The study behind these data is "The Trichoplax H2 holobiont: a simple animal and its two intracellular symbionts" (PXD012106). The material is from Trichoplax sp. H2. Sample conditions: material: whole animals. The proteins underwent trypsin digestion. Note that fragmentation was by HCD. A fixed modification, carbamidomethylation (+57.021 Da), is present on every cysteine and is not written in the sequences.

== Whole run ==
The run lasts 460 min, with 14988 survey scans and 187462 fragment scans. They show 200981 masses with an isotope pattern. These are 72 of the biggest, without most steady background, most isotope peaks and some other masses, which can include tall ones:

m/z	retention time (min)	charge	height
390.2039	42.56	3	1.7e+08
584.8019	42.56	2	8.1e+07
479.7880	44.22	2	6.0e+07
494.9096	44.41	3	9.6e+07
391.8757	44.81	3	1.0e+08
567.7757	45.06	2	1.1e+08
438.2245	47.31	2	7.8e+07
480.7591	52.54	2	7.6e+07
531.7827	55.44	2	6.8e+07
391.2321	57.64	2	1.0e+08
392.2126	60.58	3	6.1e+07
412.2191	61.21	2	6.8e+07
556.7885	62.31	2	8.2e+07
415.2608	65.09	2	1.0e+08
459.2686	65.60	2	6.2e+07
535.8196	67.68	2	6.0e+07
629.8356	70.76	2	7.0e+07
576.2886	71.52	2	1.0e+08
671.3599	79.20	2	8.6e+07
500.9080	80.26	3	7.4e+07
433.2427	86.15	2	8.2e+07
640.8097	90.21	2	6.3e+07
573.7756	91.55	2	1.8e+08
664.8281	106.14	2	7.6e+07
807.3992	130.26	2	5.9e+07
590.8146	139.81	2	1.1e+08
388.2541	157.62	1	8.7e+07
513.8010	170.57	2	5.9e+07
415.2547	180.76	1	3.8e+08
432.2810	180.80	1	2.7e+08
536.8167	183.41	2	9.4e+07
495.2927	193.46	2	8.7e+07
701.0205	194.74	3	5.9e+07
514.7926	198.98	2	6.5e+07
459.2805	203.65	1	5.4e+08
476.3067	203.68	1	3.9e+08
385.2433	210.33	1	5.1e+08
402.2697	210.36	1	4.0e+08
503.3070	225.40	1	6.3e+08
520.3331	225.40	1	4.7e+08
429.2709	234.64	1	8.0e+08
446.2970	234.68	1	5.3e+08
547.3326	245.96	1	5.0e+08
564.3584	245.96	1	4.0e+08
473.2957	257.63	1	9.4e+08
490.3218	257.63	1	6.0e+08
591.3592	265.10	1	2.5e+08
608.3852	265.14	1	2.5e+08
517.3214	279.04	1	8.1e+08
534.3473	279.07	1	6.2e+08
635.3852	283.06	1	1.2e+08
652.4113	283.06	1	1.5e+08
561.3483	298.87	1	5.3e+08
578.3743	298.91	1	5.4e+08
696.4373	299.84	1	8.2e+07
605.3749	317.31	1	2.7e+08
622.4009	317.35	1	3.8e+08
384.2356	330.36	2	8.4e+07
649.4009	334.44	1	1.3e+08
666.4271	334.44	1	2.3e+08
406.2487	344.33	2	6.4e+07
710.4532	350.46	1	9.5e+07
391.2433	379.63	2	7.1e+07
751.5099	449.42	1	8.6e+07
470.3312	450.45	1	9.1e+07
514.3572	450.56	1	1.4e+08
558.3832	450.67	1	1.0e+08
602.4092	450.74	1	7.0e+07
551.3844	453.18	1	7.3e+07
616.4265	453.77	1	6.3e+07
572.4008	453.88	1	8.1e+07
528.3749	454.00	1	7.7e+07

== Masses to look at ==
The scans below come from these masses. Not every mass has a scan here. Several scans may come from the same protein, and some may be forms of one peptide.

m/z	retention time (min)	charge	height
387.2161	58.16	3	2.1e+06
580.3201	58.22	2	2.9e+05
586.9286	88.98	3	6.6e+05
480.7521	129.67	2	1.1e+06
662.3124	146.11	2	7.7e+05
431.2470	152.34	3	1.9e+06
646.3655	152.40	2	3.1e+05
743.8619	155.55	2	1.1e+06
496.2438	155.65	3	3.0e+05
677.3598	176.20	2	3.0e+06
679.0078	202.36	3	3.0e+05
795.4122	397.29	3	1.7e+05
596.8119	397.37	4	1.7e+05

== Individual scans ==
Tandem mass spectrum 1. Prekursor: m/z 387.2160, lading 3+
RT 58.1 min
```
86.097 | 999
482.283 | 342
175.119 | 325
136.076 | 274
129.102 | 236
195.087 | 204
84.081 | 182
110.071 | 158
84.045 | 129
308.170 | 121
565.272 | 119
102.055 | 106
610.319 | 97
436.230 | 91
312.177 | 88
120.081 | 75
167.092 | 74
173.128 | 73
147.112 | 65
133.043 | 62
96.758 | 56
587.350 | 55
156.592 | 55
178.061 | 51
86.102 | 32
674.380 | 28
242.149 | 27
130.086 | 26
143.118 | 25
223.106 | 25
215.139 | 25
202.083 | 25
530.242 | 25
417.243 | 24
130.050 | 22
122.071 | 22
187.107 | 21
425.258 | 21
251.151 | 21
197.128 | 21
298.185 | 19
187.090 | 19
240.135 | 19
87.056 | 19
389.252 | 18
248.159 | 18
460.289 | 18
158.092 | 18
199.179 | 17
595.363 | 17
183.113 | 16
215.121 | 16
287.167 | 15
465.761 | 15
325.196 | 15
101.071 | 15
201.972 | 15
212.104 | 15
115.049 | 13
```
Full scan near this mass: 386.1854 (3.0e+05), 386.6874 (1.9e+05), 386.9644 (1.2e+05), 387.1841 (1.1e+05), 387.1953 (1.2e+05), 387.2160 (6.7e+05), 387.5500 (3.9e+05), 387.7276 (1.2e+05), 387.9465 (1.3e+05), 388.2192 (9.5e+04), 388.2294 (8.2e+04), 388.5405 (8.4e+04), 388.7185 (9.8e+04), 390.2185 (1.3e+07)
Labelled peaks: {"175.119": "y1 +R", "312.177": "y2 +H", "156.592": "y2 2+", "425.258": "y3 +L", "482.283": "y4 +G", "595.363": "y5 +I", "298.185": "y5 2+", "195.087": "b2 +GH", "308.170": "b3 +L", "436.230": "b4 +Q", "565.272": "b5 +E", "158.092": "y1-NH3", "167.092": "a2", "242.149": "int(LQ)", "251.151": "int(HL)", "84.045": "immonium E-H2O", "86.097": "immonium L/I", "101.071": "immonium Q", "102.055": "immonium E", "110.071": "immonium H"}
Possible peptides:
#1 GHLQEIGLHR - 99%

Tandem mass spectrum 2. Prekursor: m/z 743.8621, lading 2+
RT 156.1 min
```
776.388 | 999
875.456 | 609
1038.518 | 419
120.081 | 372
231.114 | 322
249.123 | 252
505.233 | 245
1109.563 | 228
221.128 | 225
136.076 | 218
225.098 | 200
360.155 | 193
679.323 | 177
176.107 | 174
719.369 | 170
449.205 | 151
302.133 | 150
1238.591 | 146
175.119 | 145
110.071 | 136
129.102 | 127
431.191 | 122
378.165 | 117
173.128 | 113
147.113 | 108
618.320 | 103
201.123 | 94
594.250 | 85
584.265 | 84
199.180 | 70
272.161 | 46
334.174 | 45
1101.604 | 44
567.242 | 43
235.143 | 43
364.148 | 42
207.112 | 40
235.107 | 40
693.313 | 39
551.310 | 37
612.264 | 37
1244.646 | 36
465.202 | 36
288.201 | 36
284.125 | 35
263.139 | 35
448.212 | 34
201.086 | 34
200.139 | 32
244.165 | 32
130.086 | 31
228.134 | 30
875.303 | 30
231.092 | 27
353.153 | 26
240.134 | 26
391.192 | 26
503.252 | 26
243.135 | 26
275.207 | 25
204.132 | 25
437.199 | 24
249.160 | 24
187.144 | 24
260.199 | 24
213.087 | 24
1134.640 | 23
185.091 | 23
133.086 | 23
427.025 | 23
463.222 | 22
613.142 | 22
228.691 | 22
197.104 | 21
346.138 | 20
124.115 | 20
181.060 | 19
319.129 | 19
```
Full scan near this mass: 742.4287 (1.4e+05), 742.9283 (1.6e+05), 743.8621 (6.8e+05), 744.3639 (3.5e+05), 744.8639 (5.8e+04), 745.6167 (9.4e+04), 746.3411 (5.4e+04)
Labelled peaks: {"175.119": "y1 +R", "391.192": "y3 +SE", "448.212": "y4 +G", "505.233": "y5 +G", "618.320": "y6 +L", "719.369": "y7 +T", "776.388": "y8 +G", "875.456": "y9 +V", "1038.518": "y10 +Y", "1109.563": "y11 +A", "1238.591": "y12 +E", "249.123": "b2 +FT", "378.165": "b3 +E", "449.205": "b4 +A", "612.264": "b5 +Y", "231.114": "b2-H2O", "360.155": "b3-H2O", "431.191": "b4-H2O", "594.250": "b5-H2O", "693.313": "b6-H2O", "221.128": "a2", "201.086": "int(EA)", "207.112": "int(AY-CO)", "228.134": "int(LGG)", "235.107": "int(AY)", "235.143": "int(YV-CO)", "263.139": "int(YV)", "272.161": "int(GTL)", "284.125": "int(TEA-H2O)", "302.133": "int(TEA)", "334.174": "int(AYV)", "346.138": "int(EAY-H2O)", "364.148": "int(EAY)", "120.081": "immonium F", "136.076": "immonium Y"}
Possible peptides:
#1 FTEAYVGTLGGSER - 99%

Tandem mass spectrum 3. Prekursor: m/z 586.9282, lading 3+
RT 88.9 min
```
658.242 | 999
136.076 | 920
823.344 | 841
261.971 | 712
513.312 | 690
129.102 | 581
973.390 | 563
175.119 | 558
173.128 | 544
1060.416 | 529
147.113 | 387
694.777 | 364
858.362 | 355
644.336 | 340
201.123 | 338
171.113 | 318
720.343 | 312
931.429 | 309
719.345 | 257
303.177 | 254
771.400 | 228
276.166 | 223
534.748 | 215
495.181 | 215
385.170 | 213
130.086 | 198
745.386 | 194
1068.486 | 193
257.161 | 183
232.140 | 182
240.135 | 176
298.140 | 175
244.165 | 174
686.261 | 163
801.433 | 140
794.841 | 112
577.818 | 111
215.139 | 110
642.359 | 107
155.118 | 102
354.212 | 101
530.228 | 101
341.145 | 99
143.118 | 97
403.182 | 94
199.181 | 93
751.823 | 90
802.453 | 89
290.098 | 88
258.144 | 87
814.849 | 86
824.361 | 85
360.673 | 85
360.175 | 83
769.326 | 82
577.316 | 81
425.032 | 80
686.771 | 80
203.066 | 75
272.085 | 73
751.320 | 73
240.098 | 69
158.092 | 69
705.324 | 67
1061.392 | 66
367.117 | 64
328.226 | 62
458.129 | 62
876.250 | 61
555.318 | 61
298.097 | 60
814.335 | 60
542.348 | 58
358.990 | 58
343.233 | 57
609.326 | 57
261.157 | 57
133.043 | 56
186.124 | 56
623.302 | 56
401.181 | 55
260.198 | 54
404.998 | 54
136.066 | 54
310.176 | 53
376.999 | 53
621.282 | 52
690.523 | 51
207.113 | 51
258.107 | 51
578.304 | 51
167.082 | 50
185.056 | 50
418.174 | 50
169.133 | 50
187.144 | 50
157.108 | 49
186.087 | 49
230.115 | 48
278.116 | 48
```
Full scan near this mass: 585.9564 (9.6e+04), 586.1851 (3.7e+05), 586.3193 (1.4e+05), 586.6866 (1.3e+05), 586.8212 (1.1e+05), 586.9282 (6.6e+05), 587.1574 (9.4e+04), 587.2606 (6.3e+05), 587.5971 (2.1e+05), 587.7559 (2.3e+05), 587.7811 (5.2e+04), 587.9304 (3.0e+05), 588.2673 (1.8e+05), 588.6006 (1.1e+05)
Labelled peaks: {"175.119": "y1 +R", "232.140": "y2 +G", "303.177": "y3 +A", "513.312": "y5 +PI", "257.161": "y5 2+", "642.359": "y6 +E", "771.400": "y7 +E", "931.429": "y8 +C", "1068.486": "y9 +H", "534.748": "y9 2+", "694.777": "y11 2+ +CC", "751.320": "y12 2+ +I", "794.841": "y13 2+ +S", "530.228": "y13 3+", "823.344": "y14 2+ +G", "171.113": "b2 +IG", "258.144": "b3 +S", "157.108": "y1-H2O", "158.092": "y1-NH3", "686.261": "y11-NH3 2+", "814.335": "y14-H2O 2+", "240.135": "b3-H2O", "143.118": "a2", "418.174": "int(GSIC)", "458.129": "int(CCH)", "133.043": "immonium C(cam)", "751.823": "y12 2+ isotope"}
Possible peptides:
#1 IGSICCHCEEPIAGR - 99%

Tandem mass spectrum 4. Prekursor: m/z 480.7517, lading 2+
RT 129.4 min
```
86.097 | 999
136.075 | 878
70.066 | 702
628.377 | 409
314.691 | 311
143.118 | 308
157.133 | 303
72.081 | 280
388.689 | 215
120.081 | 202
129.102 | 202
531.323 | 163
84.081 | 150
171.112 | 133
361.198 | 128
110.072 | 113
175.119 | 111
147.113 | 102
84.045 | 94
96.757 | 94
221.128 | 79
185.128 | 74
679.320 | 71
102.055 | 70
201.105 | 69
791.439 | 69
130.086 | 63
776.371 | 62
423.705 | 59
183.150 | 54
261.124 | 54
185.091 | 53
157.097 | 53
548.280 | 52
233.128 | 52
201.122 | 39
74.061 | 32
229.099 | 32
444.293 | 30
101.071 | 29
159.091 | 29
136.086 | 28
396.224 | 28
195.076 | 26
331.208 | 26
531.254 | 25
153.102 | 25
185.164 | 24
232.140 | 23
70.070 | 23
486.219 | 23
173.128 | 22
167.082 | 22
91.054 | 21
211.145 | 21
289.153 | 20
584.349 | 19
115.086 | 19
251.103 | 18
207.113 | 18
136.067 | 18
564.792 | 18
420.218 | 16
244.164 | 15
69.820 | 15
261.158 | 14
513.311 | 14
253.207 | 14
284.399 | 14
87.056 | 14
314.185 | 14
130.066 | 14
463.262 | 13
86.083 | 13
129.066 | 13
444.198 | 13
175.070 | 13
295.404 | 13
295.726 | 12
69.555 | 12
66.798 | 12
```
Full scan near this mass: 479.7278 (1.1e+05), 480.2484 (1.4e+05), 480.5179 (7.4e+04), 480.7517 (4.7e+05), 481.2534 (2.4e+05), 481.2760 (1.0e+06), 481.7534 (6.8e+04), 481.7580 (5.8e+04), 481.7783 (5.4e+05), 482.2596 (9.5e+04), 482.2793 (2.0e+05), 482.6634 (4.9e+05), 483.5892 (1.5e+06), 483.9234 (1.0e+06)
Labelled peaks: {"147.113": "y1 +K", "420.218": "y3 +SW", "548.280": "y4 +Q", "679.320": "y5 +M", "776.371": "y6 +P", "388.689": "y6 2+", "185.128": "b2 +AL", "129.102": "y1-H2O", "130.086": "y1-NH3", "531.254": "y4-NH3", "157.133": "a2", "70.066": "immonium P", "84.045": "immonium Q-NH3", "84.081": "immonium K-NH3", "86.097": "immonium L/I", "101.071": "immonium Q", "159.091": "immonium W"}
Possible peptides:
#1 ALPMQSWK - 99%

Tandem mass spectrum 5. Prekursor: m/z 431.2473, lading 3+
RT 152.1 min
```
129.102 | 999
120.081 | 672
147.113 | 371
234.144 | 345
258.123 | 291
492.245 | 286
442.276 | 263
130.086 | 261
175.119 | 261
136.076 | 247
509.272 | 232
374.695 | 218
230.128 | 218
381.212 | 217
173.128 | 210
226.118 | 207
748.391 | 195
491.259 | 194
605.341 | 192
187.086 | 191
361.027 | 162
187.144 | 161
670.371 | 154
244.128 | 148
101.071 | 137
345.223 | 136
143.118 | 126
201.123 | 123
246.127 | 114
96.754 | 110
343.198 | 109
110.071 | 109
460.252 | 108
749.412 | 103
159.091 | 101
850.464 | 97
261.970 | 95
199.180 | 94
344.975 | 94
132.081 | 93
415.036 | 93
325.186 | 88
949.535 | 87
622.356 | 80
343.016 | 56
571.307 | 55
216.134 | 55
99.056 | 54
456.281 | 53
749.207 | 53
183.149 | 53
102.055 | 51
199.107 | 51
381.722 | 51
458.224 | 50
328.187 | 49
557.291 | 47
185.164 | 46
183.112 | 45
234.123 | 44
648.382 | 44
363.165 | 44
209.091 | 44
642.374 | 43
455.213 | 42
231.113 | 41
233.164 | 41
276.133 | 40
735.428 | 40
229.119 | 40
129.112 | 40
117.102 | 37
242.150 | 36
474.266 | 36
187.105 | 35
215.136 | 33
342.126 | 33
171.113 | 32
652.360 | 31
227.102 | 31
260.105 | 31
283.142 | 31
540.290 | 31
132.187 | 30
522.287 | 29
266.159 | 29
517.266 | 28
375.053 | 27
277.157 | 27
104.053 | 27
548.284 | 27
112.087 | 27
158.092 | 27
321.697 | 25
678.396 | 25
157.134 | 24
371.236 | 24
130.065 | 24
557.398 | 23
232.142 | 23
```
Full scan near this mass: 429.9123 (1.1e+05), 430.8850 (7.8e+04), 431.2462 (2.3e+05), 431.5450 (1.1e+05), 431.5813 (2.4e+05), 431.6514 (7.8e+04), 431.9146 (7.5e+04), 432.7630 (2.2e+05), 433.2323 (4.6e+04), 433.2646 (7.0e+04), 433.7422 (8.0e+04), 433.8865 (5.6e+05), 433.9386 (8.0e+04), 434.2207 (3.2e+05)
Labelled peaks: {"147.113": "y1 +K", "234.144": "y2 +S", "381.212": "y3 +F", "509.272": "y4 +Q", "622.356": "y5 +I", "850.464": "y7 +DL", "949.535": "y8 +V", "343.198": "b3 +VDK", "557.291": "b5 +VD", "670.371": "b6 +L", "129.102": "y1-H2O", "130.086": "y1-NH3", "216.134": "y2-H2O", "491.259": "y4-H2O", "492.245": "y4-NH3", "325.186": "b3-H2O", "652.360": "b6-H2O", "187.105": "a2", "328.187": "int(VDL)", "363.165": "int(QFS)", "456.281": "int(KVDL)", "458.224": "int(DKVD)", "101.071": "immonium Q", "120.081": "immonium F"}
Possible peptides:
#1 VDKVDLIQFSK - 99%

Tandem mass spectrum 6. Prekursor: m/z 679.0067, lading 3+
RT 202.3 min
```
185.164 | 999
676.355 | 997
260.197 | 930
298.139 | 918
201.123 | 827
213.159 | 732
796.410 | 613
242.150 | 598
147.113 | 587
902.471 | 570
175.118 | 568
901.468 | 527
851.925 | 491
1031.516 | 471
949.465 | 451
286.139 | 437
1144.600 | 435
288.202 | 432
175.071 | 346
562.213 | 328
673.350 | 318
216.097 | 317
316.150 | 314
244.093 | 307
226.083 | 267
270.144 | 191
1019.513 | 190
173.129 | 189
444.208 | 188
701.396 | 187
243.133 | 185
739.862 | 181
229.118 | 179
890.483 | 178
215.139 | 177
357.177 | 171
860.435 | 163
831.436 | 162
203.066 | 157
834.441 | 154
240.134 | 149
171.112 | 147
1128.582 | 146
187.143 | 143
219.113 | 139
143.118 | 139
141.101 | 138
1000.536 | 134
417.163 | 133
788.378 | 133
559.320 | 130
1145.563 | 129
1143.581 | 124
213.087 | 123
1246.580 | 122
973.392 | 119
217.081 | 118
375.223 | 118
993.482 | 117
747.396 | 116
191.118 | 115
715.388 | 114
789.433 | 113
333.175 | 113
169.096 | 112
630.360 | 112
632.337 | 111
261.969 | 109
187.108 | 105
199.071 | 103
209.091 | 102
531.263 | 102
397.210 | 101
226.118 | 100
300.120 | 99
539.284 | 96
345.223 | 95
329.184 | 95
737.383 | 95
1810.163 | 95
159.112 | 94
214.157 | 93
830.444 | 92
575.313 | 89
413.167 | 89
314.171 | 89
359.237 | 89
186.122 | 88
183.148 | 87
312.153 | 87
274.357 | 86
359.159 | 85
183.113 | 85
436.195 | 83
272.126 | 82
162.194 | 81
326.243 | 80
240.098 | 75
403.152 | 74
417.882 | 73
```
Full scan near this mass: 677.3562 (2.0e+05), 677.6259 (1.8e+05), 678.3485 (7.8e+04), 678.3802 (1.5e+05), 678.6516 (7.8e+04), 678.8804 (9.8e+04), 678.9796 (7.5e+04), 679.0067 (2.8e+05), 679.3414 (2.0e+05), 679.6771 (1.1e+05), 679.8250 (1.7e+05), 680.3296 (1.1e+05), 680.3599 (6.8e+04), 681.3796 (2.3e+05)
Labelled peaks: {"147.113": "y1 +K", "260.197": "y2 +I", "375.223": "y3 +D", "676.355": "y6 +SVD", "789.433": "y7 +I", "890.483": "y8 +T", "739.862": "y13 2+", "796.410": "y14 2+ +I", "860.435": "y15 2+ +Q", "203.066": "b2 +DS", "316.150": "b3 +L", "444.208": "b4 +Q", "1246.580": "b11", "851.925": "y15-NH3 2+", "298.139": "b3-H2O", "539.284": "b5-H2O", "175.071": "a2", "329.184": "int(SLQ)", "417.163": "int(SVDD)"}
Possible peptides:
#1 DSLQITDDKETISVDDIK - 99%

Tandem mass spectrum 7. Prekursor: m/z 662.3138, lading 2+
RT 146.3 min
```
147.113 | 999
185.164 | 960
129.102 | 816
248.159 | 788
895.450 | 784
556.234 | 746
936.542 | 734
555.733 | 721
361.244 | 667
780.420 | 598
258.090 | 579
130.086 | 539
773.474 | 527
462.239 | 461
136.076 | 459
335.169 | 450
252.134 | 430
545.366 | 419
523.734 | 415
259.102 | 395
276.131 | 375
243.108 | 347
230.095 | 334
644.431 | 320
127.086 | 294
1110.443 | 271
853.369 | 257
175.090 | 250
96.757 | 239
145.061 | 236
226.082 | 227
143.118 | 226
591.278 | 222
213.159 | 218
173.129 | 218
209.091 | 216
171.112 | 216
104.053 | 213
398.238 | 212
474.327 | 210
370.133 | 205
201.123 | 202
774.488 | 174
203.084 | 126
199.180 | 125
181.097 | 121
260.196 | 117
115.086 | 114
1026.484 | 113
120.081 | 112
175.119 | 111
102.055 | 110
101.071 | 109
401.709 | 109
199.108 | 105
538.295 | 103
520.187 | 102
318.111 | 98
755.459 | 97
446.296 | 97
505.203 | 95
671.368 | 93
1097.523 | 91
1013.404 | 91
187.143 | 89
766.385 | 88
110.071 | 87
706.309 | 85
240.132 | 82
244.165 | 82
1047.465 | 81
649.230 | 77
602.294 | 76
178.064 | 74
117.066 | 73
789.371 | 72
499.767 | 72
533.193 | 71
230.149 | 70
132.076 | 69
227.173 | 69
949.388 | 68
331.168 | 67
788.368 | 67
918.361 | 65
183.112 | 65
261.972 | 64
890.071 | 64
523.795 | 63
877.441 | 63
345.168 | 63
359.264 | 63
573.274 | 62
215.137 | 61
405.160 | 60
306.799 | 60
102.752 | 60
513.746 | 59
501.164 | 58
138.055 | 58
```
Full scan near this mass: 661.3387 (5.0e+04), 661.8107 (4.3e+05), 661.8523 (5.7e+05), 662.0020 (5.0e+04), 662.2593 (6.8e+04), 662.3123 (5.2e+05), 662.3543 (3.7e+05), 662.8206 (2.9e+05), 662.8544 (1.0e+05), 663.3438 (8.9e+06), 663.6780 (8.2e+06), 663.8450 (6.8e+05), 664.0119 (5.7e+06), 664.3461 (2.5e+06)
Labelled peaks: {"147.113": "y1 +K", "462.239": "y4 +PAM[+15.9949]", "591.278": "y5 +E", "706.309": "y6 +D", "853.369": "y7 +F", "1013.404": "y8 +C", "1110.443": "y9 +P", "555.733": "y9 2+", "213.159": "b2 +VL", "129.102": "y1-H2O", "130.086": "y1-NH3", "230.149": "y2-CH4SO", "398.238": "y4-CH4SO", "573.274": "y5-H2O", "789.371": "y7-CH4SO", "523.734": "y9-CH4SO 2+", "185.164": "a2", "405.160": "int(PCF)", "520.187": "int(PCFD)", "649.230": "int(PCFDE)", "102.055": "immonium E", "104.053": "immonium M", "120.081": "immonium F", "556.234": "y9 2+ isotope"}
Possible peptides:
#1 VLPCFDEPAM[+15.9949]K as its M+1 isotope - 65%
#2 EPAMDGGGYSVLK - 25%
Different peptides fit this precursor.
Probable second peptide in the scan: SGNQYEVAIITK [z=2] - b2 145.061, y2 248.159, b3 259.102, y3 361.244, y4 474.327, y5 545.366, y6 644.431, y7 773.474, y8 936.542

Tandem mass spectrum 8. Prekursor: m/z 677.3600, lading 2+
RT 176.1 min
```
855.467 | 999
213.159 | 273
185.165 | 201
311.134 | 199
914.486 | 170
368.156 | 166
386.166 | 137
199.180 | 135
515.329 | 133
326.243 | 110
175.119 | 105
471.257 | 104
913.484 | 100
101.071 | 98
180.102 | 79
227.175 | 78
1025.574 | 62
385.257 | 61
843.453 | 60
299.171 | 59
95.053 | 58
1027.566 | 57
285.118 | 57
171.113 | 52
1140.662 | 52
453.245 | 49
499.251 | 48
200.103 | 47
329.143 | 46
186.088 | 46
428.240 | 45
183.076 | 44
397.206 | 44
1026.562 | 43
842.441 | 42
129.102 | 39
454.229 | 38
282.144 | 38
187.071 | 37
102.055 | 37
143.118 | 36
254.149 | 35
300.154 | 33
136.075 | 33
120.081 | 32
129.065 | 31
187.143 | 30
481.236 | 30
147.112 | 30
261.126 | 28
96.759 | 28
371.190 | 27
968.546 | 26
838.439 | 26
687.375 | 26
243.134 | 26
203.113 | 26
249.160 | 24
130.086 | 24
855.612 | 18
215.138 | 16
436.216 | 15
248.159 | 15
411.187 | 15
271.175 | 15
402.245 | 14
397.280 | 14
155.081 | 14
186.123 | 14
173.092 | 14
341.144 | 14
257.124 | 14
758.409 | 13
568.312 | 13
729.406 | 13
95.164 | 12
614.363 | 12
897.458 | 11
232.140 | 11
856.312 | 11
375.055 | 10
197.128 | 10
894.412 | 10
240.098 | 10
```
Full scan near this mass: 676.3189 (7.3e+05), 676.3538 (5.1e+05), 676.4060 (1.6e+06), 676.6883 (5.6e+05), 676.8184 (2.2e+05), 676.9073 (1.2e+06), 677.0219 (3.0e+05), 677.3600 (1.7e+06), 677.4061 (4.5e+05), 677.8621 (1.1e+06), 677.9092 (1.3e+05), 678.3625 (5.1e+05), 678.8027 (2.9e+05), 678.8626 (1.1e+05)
Labelled peaks: {"175.119": "y1 +R", "232.140": "y2 +G", "402.245": "y4 +GL", "515.329": "y5 +L", "687.375": "y7 +GD", "758.409": "y8 +A", "855.467": "y9 +P", "428.240": "y9 2+", "968.546": "y10 +I", "1025.574": "y11 +G", "329.143": "b3 +EAQ", "386.166": "b4 +G", "499.251": "b5 +I", "838.439": "y9-NH3", "568.312": "y12-H2O 2+", "183.076": "b2-H2O", "311.134": "b3-H2O", "368.156": "b4-H2O", "481.236": "b5-H2O", "102.055": "a1", "173.092": "a2", "471.257": "a5", "129.065": "int(AG)", "143.118": "int(GI-CO)", "171.113": "int(GI)", "186.088": "int(QG)", "200.103": "int(AQ)", "257.124": "int(AQG)", "299.171": "int(QGI)", "341.144": "int(PAGD)", "454.229": "int(PAGDL)", "101.071": "immonium Q"}
Possible peptides:
#1 EAQGIPAGDLGLGR - 99%
Probable second peptide in the scan: LVLIANNTQPIR [z=2] - b2 213.159, b3 326.243, y3 385.257, y5 614.363, y7 842.441, y8 913.484, y9 1026.562

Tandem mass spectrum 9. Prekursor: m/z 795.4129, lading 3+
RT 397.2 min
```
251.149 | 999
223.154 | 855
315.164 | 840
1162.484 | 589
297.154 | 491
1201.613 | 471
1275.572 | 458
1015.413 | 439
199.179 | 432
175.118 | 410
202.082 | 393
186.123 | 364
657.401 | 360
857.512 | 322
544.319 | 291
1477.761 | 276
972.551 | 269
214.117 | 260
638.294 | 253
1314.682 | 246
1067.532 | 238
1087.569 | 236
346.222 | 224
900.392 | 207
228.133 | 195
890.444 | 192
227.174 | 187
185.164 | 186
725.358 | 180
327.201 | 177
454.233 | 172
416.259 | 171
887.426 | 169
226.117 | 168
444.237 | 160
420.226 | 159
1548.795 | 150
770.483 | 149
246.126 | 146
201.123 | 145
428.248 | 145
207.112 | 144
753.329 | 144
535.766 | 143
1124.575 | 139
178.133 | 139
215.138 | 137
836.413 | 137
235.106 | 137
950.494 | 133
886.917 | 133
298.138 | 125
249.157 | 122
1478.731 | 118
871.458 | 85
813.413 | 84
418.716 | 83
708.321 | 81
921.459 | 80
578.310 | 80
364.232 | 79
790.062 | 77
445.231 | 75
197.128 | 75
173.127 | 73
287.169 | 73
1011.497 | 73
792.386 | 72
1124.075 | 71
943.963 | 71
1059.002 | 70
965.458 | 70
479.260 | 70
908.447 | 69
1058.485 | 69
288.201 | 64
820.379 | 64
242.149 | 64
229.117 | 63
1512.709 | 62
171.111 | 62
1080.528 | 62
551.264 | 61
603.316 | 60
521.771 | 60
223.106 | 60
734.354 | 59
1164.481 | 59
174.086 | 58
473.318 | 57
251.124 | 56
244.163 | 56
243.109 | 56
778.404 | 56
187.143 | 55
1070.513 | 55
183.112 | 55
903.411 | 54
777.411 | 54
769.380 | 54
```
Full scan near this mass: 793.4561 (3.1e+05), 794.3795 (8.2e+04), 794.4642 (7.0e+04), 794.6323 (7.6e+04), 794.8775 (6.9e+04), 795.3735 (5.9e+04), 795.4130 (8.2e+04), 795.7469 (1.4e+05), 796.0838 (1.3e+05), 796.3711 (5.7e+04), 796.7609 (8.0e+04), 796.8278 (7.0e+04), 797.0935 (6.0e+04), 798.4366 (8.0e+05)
Labelled peaks: {"175.118": "y1 +R", "288.201": "y2 +I", "416.259": "y3 +Q", "544.319": "y4 +Q", "657.401": "y5 +L", "770.483": "y6 +L", "857.512": "y7 +S", "972.551": "y8 +D", "1087.569": "y9 +D", "1201.613": "y10 +N", "1314.682": "y11 +L", "1477.761": "y12 +Y", "1548.795": "y13 +A", "1067.532": "y18 2+", "1124.075": "y19 2+ +L", "251.149": "b2 +HL", "364.232": "b3 +I", "479.260": "b4 +D", "708.321": "b6 +DN", "836.413": "b7 +K", "418.716": "b7 2+", "454.233": "b8 2+ +A", "1070.513": "b9 +Y", "535.766": "b9 2+", "346.222": "b3-H2O", "890.444": "b8-NH3", "445.231": "b8-H2O 2+", "223.154": "a2", "1124.575": "y19 2+ isotope"}
Possible peptides:
#1 HLIDDNKAYLNDDSLLQQIR - 99%

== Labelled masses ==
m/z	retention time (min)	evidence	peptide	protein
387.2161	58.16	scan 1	GHLQEIGLHR	JmjC domain-containing protein (B3RZL4)
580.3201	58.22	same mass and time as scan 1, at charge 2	GHLQEIGLHR	JmjC domain-containing protein (B3RZL4)
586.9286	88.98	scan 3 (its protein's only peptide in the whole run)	IGSICCHCEEPIAGR	LIM zinc-binding domain-containing protein (B3S4G0) (rests on one peptide)
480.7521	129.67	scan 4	ALPMQSWK	JmjC domain-containing protein (B3RZL4)
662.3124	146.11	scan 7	VLPCFDEPAM[+15.9949]K as its M+1 isotope (uncertain)	Aminopeptidase (B3S0G5), if the peptide is right
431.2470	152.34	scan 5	VDKVDLIQFSK	JmjC domain-containing protein (B3RZL4)
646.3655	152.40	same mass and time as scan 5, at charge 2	VDKVDLIQFSK	JmjC domain-containing protein (B3RZL4)
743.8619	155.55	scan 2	FTEAYVGTLGGSER	JmjC domain-containing protein (B3RZL4)
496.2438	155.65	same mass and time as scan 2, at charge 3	FTEAYVGTLGGSER	JmjC domain-containing protein (B3RZL4)
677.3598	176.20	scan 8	EAQGIPAGDLGLGR	JmjC domain-containing protein (B3RZL4)
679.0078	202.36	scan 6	DSLQITDDKETISVDDIK	JmjC domain-containing protein (B3RZL4)
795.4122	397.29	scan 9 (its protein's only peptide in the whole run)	HLIDDNKAYLNDDSLLQQIR	Uncharacterized protein (B3SEB5) (rests on one peptide)
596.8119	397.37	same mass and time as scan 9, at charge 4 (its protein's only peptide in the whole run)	HLIDDNKAYLNDDSLLQQIR	Uncharacterized protein (B3SEB5) (rests on one peptide)

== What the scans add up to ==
- Scans 1, 2, 4, 5, 6 and 8: 6 peptides of JmjC domain-containing protein (TRIADDRAFT_57499, B3RZL4, Trichoplax adhaerens). These scans cover residues 31-40, 105-118, 225-235, 371-396 and 441-454 of its 614 residues.